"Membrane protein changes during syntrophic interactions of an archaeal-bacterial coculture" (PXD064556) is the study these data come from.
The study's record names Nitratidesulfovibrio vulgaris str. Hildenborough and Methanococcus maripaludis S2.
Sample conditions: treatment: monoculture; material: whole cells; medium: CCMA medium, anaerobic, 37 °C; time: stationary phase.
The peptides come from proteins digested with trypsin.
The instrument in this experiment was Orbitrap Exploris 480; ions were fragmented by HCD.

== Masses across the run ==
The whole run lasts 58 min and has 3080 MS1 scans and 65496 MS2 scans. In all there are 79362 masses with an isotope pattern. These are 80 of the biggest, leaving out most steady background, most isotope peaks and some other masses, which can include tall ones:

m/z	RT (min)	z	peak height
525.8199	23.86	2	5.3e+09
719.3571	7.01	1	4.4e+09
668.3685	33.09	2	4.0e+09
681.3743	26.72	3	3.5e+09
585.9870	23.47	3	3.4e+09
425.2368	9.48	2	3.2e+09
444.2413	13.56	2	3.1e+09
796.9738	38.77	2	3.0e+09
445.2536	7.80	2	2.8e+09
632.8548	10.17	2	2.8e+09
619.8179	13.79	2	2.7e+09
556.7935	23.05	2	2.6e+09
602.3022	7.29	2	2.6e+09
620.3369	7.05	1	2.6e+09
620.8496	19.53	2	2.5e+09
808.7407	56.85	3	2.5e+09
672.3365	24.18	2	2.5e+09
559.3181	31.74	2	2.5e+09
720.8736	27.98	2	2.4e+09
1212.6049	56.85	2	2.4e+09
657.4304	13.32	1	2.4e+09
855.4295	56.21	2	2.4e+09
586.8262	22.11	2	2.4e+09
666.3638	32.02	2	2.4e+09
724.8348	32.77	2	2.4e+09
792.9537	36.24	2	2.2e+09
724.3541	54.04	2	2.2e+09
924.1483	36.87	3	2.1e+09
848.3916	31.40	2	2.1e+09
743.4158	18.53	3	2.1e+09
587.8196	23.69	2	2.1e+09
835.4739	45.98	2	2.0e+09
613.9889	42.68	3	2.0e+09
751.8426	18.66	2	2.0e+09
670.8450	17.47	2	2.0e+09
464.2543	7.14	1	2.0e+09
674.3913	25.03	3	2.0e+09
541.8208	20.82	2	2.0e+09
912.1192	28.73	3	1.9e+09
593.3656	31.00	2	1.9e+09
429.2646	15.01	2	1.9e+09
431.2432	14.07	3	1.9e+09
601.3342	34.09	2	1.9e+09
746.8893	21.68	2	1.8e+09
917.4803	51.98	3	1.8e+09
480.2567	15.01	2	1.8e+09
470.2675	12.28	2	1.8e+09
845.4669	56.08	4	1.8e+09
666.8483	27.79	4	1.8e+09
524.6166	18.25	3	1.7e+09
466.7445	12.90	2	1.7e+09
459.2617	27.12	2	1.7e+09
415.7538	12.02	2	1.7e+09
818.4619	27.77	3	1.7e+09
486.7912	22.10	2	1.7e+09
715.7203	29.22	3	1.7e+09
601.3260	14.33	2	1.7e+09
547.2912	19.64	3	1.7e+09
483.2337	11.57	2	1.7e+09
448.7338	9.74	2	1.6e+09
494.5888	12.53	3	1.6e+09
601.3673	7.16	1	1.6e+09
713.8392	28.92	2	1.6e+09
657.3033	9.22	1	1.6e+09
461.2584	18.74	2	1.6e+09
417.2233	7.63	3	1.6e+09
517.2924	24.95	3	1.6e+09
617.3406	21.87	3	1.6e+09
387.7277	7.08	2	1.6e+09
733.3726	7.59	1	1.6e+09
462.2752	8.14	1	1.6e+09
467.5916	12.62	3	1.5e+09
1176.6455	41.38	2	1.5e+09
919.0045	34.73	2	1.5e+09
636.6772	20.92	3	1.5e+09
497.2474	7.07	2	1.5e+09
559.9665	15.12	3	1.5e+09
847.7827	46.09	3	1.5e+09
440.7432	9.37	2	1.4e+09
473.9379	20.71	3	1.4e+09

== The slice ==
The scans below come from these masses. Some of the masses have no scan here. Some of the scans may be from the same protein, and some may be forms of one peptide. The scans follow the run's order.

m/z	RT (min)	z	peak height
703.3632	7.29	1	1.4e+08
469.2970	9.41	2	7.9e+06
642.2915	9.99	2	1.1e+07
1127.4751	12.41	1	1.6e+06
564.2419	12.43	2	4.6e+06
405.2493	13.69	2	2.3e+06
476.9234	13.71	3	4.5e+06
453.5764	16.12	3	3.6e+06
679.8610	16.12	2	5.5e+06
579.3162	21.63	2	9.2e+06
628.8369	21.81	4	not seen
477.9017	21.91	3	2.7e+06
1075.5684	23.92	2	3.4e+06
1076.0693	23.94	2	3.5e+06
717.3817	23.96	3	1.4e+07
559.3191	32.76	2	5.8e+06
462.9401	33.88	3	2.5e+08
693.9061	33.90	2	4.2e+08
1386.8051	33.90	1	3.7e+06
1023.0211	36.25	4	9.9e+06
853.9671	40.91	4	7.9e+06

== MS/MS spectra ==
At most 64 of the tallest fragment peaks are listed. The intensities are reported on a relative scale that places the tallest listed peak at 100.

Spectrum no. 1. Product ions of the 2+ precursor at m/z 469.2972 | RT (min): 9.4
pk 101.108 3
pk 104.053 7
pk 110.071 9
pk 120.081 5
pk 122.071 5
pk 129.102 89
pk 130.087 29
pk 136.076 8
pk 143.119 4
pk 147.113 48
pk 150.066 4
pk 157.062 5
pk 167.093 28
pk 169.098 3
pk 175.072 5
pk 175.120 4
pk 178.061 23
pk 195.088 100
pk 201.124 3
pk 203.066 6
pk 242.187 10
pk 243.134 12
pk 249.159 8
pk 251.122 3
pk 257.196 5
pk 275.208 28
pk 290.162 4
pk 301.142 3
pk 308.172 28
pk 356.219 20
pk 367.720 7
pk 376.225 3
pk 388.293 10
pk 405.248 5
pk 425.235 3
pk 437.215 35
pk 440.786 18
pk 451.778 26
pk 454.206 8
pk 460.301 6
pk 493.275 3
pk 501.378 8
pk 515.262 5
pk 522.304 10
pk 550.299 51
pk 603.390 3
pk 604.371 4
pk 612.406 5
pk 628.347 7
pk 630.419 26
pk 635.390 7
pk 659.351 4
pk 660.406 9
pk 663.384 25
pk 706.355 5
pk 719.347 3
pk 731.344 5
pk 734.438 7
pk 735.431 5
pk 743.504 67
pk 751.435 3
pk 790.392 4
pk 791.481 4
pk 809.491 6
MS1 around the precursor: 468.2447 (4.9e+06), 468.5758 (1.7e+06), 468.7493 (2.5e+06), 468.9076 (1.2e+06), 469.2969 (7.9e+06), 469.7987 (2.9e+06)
Top candidate: GHLEIIKK
ID confidence: 0.99
From: Nicotinamide-nucleotide adenylyltransferase (MMP1578, Q6LWX6) (or a close relative)
What each peak is:
immonium K	101.108
immonium H	110.071
y1-H2O+	129.102
y1-NH3+	130.087
y1+	147.113
a2+	167.093
b2+	195.088
IK internal	242.187
LE internal	243.134
y2-H2O+	257.196
y2+	275.208
b3-H2O+	290.162
b3+	308.172
LEI internal	356.219
y3+	388.293
b4+	437.215
y7++	440.786
HLEI internal	493.275
y4+	501.378
a5+	522.304
b5+	550.299
y5-H2O+	612.406
y5+	630.419
a6+	635.390
b6+	663.384
y6+	743.504
b7+	791.481

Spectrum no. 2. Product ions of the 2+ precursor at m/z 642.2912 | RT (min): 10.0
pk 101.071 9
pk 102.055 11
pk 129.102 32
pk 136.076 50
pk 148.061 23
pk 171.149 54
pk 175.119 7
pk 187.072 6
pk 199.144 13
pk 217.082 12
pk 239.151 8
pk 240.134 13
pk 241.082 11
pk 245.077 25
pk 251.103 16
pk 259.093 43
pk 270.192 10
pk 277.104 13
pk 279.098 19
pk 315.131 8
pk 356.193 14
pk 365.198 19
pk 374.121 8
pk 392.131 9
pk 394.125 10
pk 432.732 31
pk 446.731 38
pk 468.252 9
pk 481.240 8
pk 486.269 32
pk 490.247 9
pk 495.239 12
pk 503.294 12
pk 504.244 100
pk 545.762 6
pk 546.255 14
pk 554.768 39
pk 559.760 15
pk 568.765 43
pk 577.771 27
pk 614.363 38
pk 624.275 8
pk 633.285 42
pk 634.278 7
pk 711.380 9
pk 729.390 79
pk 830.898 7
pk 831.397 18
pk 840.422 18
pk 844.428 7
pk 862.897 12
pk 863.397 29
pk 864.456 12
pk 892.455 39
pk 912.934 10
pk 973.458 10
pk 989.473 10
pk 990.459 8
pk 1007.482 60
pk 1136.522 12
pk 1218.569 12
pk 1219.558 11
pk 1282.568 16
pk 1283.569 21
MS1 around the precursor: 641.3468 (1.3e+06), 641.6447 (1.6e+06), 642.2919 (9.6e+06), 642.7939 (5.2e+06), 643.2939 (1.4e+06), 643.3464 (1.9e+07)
Top candidate: RLSEKDYDEE
ID confidence: 0.99
From: Nicotinamide-nucleotide adenylyltransferase (MMP1578, Q6LWX6) (or a close relative)
What each peak is:
immonium E	102.055
immonium Y	136.076
y1+	148.061
SE internal	217.082
DE internal	245.077
DY-CO internal	251.103
y2-H2O+	259.093
b2+	270.192
y2+	277.104
DY internal	279.098
b6-H2O++	356.193
b6++	365.198
y3-H2O+	374.121
y3+	392.131
DYD internal	394.125
b7++	446.731
b4-H2O+	468.252
b4+	486.269
b8-H2O++	495.239
b8++	504.244
b9-H2O++	559.760
b9++	568.765
b5+	614.363
parent-H2O++	633.285
b6-H2O+	711.380
b6+	729.390
a7+	864.456
b7+	892.455
b8-H2O+	989.473
b8-NH3+	990.459
b8+	1007.482
b9+	1136.522
parent+	1283.569

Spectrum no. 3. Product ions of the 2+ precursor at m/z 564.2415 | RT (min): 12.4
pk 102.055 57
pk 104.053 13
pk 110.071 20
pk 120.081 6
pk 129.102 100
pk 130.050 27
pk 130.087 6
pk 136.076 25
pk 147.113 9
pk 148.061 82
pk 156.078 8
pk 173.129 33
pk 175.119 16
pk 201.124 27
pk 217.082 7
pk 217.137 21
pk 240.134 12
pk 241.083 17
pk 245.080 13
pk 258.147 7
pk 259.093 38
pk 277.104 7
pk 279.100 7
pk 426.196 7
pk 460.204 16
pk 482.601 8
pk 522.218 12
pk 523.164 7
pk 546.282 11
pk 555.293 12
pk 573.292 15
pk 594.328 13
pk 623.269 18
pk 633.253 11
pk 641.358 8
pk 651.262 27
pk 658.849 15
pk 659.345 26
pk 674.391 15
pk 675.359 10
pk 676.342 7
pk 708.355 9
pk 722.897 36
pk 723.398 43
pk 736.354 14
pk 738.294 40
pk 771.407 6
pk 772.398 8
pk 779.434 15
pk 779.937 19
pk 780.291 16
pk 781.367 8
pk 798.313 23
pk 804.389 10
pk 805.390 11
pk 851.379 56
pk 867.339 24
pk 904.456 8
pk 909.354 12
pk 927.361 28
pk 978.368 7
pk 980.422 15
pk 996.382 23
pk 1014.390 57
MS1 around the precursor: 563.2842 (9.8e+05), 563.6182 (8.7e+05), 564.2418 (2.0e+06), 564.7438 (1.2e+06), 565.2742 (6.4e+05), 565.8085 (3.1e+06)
Against scan 2, the neutral mass is about 156.10 Da lighter. The peaks in common include that scan's y1+ and y2+. Shifted by that mass, divided by the ion's charge: scan 2's b6+ to 573.292 (b5+ here), b7+ to 736.354 (b6+ here), b8+ to 851.379 (b7+ here), b8++ to 426.196 (b7++ here), b9+ to 980.422 (b8+ here).
Top candidate: LSEKDYDEE
ID confidence: 0.99
From: Nicotinamide-nucleotide adenylyltransferase (MMP1578, Q6LWX6) (or a close relative)
What each peak is:
immonium E	102.055
y1-H2O+	130.050
immonium Y	136.076
y1+	148.061
a2+	173.129
b2+	201.124
y2-H2O+	259.093
y2+	277.104
b7++	426.196
SEKD internal	460.204
KDYD internal	522.218
b5+	573.292
a6+	708.355
b6+	736.354
y6+	798.313
b7+	851.379
y7-H2O+	909.354
y7+	927.361
b8+	980.422
y8-H2O+	996.382
y8+	1014.390

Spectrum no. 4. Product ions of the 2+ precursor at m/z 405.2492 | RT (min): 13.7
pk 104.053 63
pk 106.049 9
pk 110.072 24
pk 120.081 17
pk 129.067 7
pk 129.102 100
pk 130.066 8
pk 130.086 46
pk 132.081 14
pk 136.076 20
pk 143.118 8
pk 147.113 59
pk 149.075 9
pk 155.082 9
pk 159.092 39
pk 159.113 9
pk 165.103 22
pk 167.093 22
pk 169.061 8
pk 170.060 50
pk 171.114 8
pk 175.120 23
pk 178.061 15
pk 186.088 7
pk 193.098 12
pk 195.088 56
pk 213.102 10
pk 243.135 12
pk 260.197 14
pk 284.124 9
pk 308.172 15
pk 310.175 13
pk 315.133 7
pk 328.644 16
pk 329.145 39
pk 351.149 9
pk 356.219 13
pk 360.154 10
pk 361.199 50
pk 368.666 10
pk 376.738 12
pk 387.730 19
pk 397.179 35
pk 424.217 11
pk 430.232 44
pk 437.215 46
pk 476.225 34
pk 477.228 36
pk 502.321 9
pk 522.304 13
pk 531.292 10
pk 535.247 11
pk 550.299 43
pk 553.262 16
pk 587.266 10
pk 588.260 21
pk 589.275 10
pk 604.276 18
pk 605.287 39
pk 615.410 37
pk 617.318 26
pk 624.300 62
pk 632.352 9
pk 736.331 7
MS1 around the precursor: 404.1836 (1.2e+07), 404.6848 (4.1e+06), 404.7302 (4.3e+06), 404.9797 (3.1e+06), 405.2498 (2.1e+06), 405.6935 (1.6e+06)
Compared with scan 1, the neutral mass is about 128.10 Da lighter. Recurring here: that scan's b2+, b3+, b4+, b5+ and y1+. Moved by the same mass, divided by the ion's charge: that scan's y3+ to 260.197 (y2+ here), y5+ to 502.321 (y4+ here), y6+ to 615.410 (y5+ here), y7++ to 376.738 (y6++ here).
Top candidate: GHLEIIK
ID confidence: 0.99
From: Nicotinamide-nucleotide adenylyltransferase (MMP1578, Q6LWX6) (or a close relative)
What each peak is:
immonium H	110.072
y1-H2O+	129.102
y1-NH3+	130.086
y1+	147.113
a2+	167.093
b2+	195.088
y2+	260.197
b3+	308.172
LEI internal	356.219
y6++	376.738
b4+	437.215
y4+	502.321
a5+	522.304
b5+	550.299
y5+	615.410

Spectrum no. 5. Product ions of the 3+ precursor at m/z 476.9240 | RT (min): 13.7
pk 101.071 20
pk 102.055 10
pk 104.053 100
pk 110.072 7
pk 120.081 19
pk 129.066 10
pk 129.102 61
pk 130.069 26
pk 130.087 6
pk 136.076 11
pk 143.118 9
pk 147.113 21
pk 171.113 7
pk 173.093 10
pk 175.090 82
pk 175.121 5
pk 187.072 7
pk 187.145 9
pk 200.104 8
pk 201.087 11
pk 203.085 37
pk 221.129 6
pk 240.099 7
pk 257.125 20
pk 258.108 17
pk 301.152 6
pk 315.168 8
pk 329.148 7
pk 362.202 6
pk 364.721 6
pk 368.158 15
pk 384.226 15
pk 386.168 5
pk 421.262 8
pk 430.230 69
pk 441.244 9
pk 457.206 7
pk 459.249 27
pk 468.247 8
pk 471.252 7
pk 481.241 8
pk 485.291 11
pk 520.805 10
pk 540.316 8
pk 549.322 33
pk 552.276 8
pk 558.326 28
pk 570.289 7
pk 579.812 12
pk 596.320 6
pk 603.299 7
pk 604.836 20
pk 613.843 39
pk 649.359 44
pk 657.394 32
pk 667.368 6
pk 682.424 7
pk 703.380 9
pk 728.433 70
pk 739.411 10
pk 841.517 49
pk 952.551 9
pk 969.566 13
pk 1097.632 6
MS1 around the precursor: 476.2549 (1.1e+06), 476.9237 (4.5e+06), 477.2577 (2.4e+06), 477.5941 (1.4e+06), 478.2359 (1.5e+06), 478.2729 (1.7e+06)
Top candidate: unknown

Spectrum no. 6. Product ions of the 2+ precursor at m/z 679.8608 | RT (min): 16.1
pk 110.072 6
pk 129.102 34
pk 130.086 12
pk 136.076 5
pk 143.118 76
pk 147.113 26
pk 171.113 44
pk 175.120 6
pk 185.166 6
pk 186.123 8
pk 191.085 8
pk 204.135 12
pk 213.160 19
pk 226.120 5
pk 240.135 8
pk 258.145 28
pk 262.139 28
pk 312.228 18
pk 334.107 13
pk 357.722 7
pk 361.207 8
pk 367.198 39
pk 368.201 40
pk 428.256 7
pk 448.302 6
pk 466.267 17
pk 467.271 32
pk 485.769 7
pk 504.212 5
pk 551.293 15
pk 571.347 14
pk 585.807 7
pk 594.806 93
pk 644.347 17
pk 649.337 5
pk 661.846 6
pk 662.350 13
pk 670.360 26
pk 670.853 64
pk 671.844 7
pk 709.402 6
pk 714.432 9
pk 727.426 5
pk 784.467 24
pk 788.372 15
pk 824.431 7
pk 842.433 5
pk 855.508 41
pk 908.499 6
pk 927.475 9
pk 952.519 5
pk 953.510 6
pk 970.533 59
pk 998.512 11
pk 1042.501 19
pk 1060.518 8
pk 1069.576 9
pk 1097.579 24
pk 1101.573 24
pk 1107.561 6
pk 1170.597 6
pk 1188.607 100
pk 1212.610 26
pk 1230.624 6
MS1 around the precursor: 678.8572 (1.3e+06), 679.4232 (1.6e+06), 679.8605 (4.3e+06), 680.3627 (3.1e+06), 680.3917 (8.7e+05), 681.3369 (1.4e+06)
Top candidate: AVSMDAGRPLVDK
ID confidence: 0.99
From: Coenzyme F420 hydrogenase subunit gamma (fruG, Q6LXG7)
What each peak is:
y1-H2O+	129.102
y1-NH3+	130.086
a2+	143.118
y1+	147.113
b2+	171.113
LV-CO internal	185.166
LV internal	213.160
b3-H2O+	240.135
b3+	258.145
y2+	262.139
SMD internal	334.107
y3+	361.207
y8++	428.256
y9++	485.769
b5+	504.212
y10++	551.293
y5+	571.347
y11-H2O++	585.807
y11++	594.806
y12++	644.347
parent-H2O++	670.853
y7+	784.467
b8+	788.372
y8+	855.508
y9-H2O+	952.519
y9-NH3+	953.510
y9+	970.533
b10+	998.512
a11+	1069.576
b11+	1097.579
y10+	1101.573
y11-H2O+	1170.597
y11+	1188.607
b12+	1212.610

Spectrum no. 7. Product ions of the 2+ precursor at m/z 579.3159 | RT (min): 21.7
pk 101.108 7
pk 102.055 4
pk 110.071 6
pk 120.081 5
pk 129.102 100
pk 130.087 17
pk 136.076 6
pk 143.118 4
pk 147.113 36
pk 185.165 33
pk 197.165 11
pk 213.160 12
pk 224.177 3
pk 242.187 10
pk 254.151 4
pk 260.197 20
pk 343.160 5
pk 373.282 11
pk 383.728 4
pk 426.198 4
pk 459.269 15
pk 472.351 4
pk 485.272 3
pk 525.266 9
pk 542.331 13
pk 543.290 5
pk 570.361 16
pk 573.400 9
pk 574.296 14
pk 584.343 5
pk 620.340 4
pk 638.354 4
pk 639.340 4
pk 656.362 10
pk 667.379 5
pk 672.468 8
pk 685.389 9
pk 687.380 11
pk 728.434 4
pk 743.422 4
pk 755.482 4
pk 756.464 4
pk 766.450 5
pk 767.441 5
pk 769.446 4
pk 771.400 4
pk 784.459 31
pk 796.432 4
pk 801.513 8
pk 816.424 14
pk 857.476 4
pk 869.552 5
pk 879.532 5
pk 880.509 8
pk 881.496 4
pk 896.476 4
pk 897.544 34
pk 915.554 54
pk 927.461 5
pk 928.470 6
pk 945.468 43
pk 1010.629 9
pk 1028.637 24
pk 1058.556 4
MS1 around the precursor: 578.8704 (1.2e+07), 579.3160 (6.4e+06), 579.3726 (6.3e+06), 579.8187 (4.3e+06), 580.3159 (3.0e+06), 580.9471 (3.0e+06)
Top candidate: VIEEIDGINR
ID confidence: 0.99
From: Nicotinamide-nucleotide adenylyltransferase (MMP1578, Q6LWX6) (or a close relative)
What each peak is:
immonium E	102.055
a2+	185.165
b2+	213.160
y4+	459.269
y5+	574.296
y6+	687.380
y7+	816.424
y8-H2O+	927.461
y8+	945.468
y9+	1058.556
Apparently also in the isolation window: KINEVTVLIK (2+), giving y1+ 147.113, b2+ 242.187, y2+ 260.197, y3+ 373.282, y4+ 472.351, b4+ 485.272, y5+ 573.400, b5+ 584.343, y6+ 672.468, b6+ 685.389, b7+ 784.459, y7+ 801.513, b8+ 897.544, y8+ 915.554, b9+ 1010.629, y9+ 1028.637

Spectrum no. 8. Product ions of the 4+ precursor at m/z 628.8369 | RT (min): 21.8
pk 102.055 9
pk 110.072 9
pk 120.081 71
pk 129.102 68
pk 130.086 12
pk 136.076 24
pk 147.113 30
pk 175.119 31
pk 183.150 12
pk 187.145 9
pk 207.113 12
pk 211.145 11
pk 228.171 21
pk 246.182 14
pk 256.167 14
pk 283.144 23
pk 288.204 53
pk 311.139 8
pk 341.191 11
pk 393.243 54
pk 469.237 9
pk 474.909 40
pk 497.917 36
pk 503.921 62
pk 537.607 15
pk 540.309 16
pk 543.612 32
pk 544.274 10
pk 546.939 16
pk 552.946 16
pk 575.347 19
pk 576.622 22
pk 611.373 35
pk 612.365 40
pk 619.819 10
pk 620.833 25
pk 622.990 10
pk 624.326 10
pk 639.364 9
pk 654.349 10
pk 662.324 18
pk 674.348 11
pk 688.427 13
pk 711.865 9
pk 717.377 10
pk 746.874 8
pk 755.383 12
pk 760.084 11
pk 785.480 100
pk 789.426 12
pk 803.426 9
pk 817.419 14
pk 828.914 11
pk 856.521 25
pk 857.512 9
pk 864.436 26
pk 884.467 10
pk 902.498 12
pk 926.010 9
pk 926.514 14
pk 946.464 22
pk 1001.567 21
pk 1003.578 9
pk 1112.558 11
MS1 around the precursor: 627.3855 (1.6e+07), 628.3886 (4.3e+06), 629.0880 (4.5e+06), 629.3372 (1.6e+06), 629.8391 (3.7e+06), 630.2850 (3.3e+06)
Top candidate: FSKGNQPSKPVHDSFAPLTEVVK
ID confidence: 0.99
From: Coenzyme F420 hydrogenase subunit gamma (fruG, Q6LXG7)
What each peak is:
immonium E	102.055
immonium H	110.072
immonium F	120.081
y1-H2O+	129.102
y1-NH3+	130.086
y1+	147.113
PL-CO internal	183.150
a2+	207.113
PL internal	211.145
y2-H2O+	228.171
y2+	246.182
y7++	393.243
b13+++	474.909
b14+++	503.921
b15+++	552.946
y5+	575.347
b16+++	576.622
parent-H2O++++	624.326
b12++	654.349
b6+	662.324
y6+	688.427
b13++	711.865
y20+++	717.377
b14-NH3++	746.874
b14++	755.383
y21+++	760.084
y7+	785.480
b15++	828.914
y8+	856.521
b16++	864.436
y17++	926.010
y17++ isotope	926.514
y9+	1003.578

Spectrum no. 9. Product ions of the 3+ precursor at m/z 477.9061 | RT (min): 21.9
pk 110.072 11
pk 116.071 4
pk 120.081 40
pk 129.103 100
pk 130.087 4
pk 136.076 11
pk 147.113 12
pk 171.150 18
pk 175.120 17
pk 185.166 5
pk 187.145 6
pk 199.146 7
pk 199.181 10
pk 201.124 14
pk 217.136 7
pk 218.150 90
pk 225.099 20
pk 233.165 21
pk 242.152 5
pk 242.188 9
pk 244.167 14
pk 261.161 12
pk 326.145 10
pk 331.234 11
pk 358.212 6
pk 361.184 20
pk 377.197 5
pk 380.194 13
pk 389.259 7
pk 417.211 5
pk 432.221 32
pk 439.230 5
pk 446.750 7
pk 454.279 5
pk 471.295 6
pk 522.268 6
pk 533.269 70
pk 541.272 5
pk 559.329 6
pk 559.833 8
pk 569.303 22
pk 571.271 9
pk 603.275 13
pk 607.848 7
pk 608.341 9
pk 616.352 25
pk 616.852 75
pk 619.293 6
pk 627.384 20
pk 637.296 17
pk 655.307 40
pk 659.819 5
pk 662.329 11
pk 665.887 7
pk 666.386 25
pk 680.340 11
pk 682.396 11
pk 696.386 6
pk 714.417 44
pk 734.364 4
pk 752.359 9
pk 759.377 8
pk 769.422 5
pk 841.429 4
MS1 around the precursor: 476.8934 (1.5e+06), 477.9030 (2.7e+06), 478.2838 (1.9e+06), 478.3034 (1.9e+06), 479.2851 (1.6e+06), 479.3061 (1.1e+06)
Top candidate: SHTLTDPFTAGER
ID confidence: 0.90
From: Nicotinamide-nucleotide adenylyltransferase (MMP1578, Q6LWX6) (or a close relative)
What each peak is:
immonium H	110.072
immonium F	120.081
y1+	175.120
b2+	225.099
b3+	326.145
y3+	361.184
y7-H2O++	380.194
PFTA internal	417.211
y4+	432.221
b4+	439.230
b5-H2O+	522.268
y5+	533.269
PFTAGE internal	603.275
b6-H2O+	637.296
b6+	655.307
y6-H2O+	662.329
y6+	680.340
b7+	752.359
y7-H2O+	759.377
Apparently also in the isolation window: AGLSGVLNPK (2+), giving y1+ 147.113, b3+ 242.152, y2+ 244.167, y3+ 358.212, y4+ 471.295, y6+ 627.384, y7+ 714.417

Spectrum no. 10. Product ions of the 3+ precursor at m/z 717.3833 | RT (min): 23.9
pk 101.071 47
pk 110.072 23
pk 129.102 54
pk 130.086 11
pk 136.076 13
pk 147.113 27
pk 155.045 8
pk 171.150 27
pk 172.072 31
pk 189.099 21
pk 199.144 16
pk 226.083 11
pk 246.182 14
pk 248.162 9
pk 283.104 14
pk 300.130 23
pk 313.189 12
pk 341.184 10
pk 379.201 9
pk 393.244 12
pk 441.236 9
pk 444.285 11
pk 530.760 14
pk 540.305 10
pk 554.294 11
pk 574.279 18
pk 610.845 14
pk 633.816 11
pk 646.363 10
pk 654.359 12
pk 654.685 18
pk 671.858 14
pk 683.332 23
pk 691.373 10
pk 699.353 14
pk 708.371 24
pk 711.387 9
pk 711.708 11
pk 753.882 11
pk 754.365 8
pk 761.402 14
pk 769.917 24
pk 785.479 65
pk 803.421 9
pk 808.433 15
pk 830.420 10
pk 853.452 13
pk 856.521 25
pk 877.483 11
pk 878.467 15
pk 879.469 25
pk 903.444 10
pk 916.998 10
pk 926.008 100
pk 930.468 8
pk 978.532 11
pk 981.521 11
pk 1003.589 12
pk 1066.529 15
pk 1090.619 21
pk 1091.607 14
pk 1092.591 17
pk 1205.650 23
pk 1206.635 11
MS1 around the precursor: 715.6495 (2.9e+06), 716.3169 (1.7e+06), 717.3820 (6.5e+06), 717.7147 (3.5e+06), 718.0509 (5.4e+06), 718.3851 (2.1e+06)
Compared with scan 8, the neutral mass is about 362.19 Da lighter. Shared peaks include scan 8's y1+, y2+, y7+, y7++, y8+, y9+ and y17++. Moved by the same mass, divided by the ion's charge: that scan's b6+ to 300.130 (b3+ here), b13++ to 530.760 (b10++ here), b14++ to 574.279 (b11++ here), b16++ to 683.332 (b13++ here).
Top candidate: GNQPSKPVHDSFAPLTEVVK
ID confidence: 0.99
From: Coenzyme F420 hydrogenase subunit gamma (fruG, Q6LXG7)
What each peak is:
immonium Q	101.071
immonium H	110.072
y1-H2O+	129.102
y1-NH3+	130.086
y1+	147.113
b2-NH3+	155.045
VV-CO internal	171.150
b2+	172.072
VV internal	199.144
y2+	246.182
b3-NH3+	283.104
b3+	300.130
PSK internal	313.189
y7++	393.244
PLTE internal	441.236
b10++	530.760
PLTEV internal	540.305
b11++	574.279
y12++	671.858
b13++	683.332
parent-H2O+++	711.387
parent-NH3+++	711.708
y14-NH3++	761.402
y14++	769.917
y7+	785.479
b8+	808.433
b16-NH3++	830.420
y8+	856.521
y16++	877.483
b17++	903.444
y17-H2O++	916.998
y17++	926.008
y18-NH3++	981.521
y9+	1003.589
y10+	1090.619
y11+	1205.650

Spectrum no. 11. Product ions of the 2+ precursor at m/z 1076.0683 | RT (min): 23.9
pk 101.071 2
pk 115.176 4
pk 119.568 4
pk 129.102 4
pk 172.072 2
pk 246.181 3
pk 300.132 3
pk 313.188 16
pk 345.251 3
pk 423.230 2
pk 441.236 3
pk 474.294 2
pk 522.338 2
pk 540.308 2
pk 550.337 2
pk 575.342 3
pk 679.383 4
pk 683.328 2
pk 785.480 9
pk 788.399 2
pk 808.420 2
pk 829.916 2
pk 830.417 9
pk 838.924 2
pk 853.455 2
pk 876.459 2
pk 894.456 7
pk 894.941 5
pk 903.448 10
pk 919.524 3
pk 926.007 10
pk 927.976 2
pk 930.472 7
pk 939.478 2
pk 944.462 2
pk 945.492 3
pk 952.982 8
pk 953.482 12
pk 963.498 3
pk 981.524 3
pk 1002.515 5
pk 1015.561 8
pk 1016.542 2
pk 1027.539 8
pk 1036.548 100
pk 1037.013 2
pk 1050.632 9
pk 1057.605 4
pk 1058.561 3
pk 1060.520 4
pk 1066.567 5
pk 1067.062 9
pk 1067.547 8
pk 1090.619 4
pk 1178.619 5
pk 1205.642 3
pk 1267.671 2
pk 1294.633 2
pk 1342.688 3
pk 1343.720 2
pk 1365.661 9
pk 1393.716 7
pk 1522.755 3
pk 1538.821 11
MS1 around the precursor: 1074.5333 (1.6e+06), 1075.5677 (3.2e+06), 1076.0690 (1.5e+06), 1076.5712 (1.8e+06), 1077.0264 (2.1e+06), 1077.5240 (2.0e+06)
Top candidate: GNQPSKPVHDSFAPLTEVVK via the M+1 peak
ID confidence: 0.99
From: Coenzyme F420 hydrogenase subunit gamma (fruG, Q6LXG7)
What each peak is:
immonium Q	101.071
y1-H2O+	129.102
b2+	172.072
y2+	246.181
b3+	300.132
PSK internal	313.188
y3+	345.251
PLTE internal	441.236
y4+	474.294
PLTEV internal	540.308
y5+	575.342
b13++	683.328
y7+	785.480
b15++	788.399
b16-H2O++	829.916
b16-NH3++	830.417
b16++	838.924
b17-NH3++	894.941
b17++	903.448
y17++	926.007
b18-NH3++	944.462
b9+	945.492
b18++	952.982
b18++ isotope	953.482
y18-NH3++	981.524
b19++	1002.515
b10+	1060.520
parent-H2O++	1066.567
parent-NH3++	1067.062
y10+	1090.619
y11+	1205.642
b12+	1294.633
b13+	1365.661
y14+	1538.821

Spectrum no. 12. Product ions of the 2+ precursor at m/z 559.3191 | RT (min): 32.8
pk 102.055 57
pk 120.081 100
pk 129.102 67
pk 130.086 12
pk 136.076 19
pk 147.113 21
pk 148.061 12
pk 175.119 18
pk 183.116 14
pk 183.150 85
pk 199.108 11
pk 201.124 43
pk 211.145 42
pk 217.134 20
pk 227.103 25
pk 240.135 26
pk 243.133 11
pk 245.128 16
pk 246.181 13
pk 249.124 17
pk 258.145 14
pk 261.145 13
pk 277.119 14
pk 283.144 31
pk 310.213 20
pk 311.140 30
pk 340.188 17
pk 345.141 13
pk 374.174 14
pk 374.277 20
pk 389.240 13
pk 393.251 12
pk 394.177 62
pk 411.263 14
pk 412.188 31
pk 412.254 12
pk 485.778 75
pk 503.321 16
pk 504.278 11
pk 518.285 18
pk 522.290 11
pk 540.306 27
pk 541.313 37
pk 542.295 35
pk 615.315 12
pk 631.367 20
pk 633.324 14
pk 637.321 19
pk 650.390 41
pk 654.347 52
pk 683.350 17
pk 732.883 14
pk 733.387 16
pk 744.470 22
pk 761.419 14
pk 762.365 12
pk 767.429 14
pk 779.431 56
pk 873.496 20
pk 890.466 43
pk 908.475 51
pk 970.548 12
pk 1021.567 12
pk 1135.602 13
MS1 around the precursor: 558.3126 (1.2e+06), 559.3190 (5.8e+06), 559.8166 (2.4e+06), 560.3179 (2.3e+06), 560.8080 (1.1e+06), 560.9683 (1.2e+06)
Top candidate: FPELIEKIE
ID confidence: 0.90
From: Coenzyme F420 hydrogenase subunit gamma (fruG, Q6LXG7)
What each peak is:
immonium E	102.055
immonium F	120.081
y1+	148.061
a2+	217.134
y2-H2O+	243.133
b2+	245.128
y2+	261.145
PEL internal	340.188
b3+	374.174
y3+	389.240
b8++	485.778
y4+	518.285
y5+	631.367
y7+	873.496
b8+	970.548

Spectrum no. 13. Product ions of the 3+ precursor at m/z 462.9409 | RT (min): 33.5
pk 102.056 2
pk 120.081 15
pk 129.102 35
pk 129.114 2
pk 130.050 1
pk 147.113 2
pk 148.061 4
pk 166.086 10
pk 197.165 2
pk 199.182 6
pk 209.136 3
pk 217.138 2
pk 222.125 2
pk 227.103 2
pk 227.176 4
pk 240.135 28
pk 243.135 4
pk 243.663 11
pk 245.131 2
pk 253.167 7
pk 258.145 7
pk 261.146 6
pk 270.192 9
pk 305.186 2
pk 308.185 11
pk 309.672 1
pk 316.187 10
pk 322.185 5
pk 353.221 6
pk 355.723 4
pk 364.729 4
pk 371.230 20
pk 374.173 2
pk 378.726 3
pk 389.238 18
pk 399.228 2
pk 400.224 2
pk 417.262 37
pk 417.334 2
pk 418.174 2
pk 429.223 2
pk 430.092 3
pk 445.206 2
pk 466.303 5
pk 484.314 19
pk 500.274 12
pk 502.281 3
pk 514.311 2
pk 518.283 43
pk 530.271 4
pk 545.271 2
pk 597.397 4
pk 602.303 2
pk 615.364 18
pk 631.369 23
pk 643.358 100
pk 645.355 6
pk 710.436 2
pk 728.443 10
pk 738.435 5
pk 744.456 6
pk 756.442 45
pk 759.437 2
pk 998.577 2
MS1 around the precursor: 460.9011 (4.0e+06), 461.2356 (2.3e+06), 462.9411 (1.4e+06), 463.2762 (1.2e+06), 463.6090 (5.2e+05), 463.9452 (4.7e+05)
Against scan 12, the neutral mass is about 269.18 Da heavier. Shared peaks include scan 12's y1+, y2+, y3+, y4+ and y5+. Shifted by that mass: scan 12's b2+ to 514.311 (b4+ here), b3+ to 643.358 (b5+ here).
Top candidate: IRFPELIEKIE
ID confidence: 0.99
From: Coenzyme F420 hydrogenase subunit gamma (fruG, Q6LXG7)
What each peak is:
immonium E	102.056
immonium F	120.081
immonium R	129.114
y1-H2O+	130.050
y1+	148.061
LI-CO internal	199.182
b3++	209.136
PE internal	227.103
LI internal	227.176
EK-H2O internal	240.135
y2-H2O+	243.135
FP internal	245.131
b2-NH3+	253.167
EK internal	258.145
y2+	261.146
b2+	270.192
y5++	316.187
b5++	322.185
y3-H2O+	371.230
FPE internal	374.173
b6++	378.726
y3+	389.238
b3+	417.262
LIEK internal	484.314
y4-H2O+	500.274
b4+	514.311
y4+	518.283
RFPE internal	530.271
a5+	615.364
y5+	631.369
b5+	643.358
a6+	728.443
b6-H2O+	738.435
y6+	744.456
b6+	756.442
b8+	998.577

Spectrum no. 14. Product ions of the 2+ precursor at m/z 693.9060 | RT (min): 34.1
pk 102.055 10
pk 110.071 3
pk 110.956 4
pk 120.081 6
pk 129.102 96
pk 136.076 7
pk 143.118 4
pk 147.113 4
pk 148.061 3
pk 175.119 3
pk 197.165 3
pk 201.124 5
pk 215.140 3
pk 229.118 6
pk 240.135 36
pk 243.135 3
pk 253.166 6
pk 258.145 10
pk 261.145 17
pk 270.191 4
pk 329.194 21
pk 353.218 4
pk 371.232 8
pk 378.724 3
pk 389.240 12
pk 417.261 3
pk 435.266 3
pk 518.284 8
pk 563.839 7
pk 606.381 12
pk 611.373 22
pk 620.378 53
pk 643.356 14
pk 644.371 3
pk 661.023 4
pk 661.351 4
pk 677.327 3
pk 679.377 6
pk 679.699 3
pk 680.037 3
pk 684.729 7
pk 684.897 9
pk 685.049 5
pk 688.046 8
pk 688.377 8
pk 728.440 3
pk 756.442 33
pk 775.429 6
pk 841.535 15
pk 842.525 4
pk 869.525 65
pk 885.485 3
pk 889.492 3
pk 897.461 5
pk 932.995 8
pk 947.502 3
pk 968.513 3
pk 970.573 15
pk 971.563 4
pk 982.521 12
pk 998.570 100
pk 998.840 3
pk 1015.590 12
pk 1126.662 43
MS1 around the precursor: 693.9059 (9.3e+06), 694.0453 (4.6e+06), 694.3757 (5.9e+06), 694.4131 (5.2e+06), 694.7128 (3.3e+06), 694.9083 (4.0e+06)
The same neutral mass as scan 13, in a different charge state. Recurring here: scan 13's b5+, b6+, b6++, b8+, y1+, y2+, y3+ and y4+.
Top candidate: IRFPELIEKIE
ID confidence: 0.99
From: Coenzyme F420 hydrogenase subunit gamma (fruG, Q6LXG7)
What each peak is:
immonium E	102.055
immonium F	120.081
y1+	148.061
EK-H2O internal	240.135
y2-H2O+	243.135
b2-NH3+	253.166
EK internal	258.145
y2+	261.145
b2+	270.191
y3-H2O+	371.232
b6++	378.724
y3+	389.240
b3+	417.261
b7++	435.266
y4+	518.284
b9++	563.839
b10-H2O++	611.373
b10++	620.378
b5+	643.356
parent-H2O++	684.897
b6+	756.442
a7+	841.535
b7+	869.525
a8+	970.573
b8+	998.570
b9+	1126.662

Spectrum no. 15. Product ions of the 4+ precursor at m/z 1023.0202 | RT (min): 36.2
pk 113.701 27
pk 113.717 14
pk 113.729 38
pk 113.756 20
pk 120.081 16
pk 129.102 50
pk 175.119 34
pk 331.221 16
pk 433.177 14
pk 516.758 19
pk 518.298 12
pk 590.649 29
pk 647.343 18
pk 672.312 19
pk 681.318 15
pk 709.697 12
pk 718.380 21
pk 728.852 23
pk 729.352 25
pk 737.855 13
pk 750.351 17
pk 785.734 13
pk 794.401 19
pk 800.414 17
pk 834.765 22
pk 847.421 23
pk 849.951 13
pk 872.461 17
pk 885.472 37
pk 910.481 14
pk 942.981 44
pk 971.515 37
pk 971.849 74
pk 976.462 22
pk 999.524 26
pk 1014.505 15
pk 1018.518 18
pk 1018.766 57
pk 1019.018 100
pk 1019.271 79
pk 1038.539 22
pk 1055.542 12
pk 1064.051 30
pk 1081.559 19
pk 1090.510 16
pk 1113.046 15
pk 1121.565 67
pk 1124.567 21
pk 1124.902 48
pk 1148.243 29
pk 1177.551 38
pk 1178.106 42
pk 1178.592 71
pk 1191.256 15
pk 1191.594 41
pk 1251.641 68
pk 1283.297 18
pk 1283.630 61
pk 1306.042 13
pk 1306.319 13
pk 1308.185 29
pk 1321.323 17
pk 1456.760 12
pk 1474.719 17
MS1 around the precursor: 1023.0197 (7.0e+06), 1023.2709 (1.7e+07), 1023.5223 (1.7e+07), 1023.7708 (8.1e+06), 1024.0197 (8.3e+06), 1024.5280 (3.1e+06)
Top candidate: no confident match

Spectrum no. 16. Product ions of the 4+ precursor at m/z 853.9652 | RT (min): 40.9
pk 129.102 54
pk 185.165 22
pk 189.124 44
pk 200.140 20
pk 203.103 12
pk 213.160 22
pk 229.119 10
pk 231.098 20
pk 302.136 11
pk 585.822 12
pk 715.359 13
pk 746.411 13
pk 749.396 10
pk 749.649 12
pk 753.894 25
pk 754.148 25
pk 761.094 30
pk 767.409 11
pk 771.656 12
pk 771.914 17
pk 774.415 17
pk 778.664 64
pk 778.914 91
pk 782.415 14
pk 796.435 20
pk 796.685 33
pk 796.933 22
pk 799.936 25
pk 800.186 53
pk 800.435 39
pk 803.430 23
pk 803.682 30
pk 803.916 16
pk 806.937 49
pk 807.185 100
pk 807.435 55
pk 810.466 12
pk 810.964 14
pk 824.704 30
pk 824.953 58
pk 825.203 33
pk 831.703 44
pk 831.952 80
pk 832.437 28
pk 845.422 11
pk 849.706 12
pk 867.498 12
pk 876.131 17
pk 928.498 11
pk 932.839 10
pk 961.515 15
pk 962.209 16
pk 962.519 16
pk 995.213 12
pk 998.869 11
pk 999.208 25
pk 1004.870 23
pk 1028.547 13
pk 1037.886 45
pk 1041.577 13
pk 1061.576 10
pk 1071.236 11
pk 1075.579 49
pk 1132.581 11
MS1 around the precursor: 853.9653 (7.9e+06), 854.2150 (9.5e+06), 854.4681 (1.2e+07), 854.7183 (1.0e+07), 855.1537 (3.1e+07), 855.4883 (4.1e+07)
Top candidate: no reliable match

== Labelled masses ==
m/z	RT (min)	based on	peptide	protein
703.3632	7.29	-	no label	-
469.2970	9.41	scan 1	GHLEIIKK	MMP1578 (or a close relative)
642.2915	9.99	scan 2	RLSEKDYDEE	MMP1578 (or a close relative)
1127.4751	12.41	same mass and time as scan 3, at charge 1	LSEKDYDEE	MMP1578 (or a close relative)
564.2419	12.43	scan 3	LSEKDYDEE	MMP1578 (or a close relative)
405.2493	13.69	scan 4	GHLEIIK	MMP1578 (or a close relative)
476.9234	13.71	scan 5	no label	-
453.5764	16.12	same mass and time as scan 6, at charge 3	AVSMDAGRPLVDK	fruG
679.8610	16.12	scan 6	AVSMDAGRPLVDK	fruG
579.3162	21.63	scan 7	VIEEIDGINR	MMP1578 (or a close relative)
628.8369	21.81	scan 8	FSKGNQPSKPVHDSFAPLTEVVK	fruG
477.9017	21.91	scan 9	SHTLTDPFTAGER	MMP1578 (or a close relative)
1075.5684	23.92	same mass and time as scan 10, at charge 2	GNQPSKPVHDSFAPLTEVVK	fruG
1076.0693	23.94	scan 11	GNQPSKPVHDSFAPLTEVVK via the M+1 peak	fruG
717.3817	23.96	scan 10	GNQPSKPVHDSFAPLTEVVK	fruG
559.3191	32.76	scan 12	FPELIEKIE	fruG
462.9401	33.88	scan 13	IRFPELIEKIE	fruG
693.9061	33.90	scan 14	IRFPELIEKIE	fruG
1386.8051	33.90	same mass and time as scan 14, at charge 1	IRFPELIEKIE	fruG
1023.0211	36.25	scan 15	no label	-
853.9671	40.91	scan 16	no label	-

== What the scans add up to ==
- Scans 1, 2, 3, 4, 7 and 9: 6 peptides of Nicotinamide-nucleotide adenylyltransferase (MMP1578, Q6LWX6). These scans cover residues 15-22, 40-52, 150-159 and 162-171 of its 171 residues. Each could also come from a close relative.
- Scans 6, 8, 10, 11, 12, 13 and 14: 5 peptides of Coenzyme F420 hydrogenase subunit gamma (fruG, Q6LXG7). These scans cover residues 96-118, 190-202 and 218-228 of its 228 residues.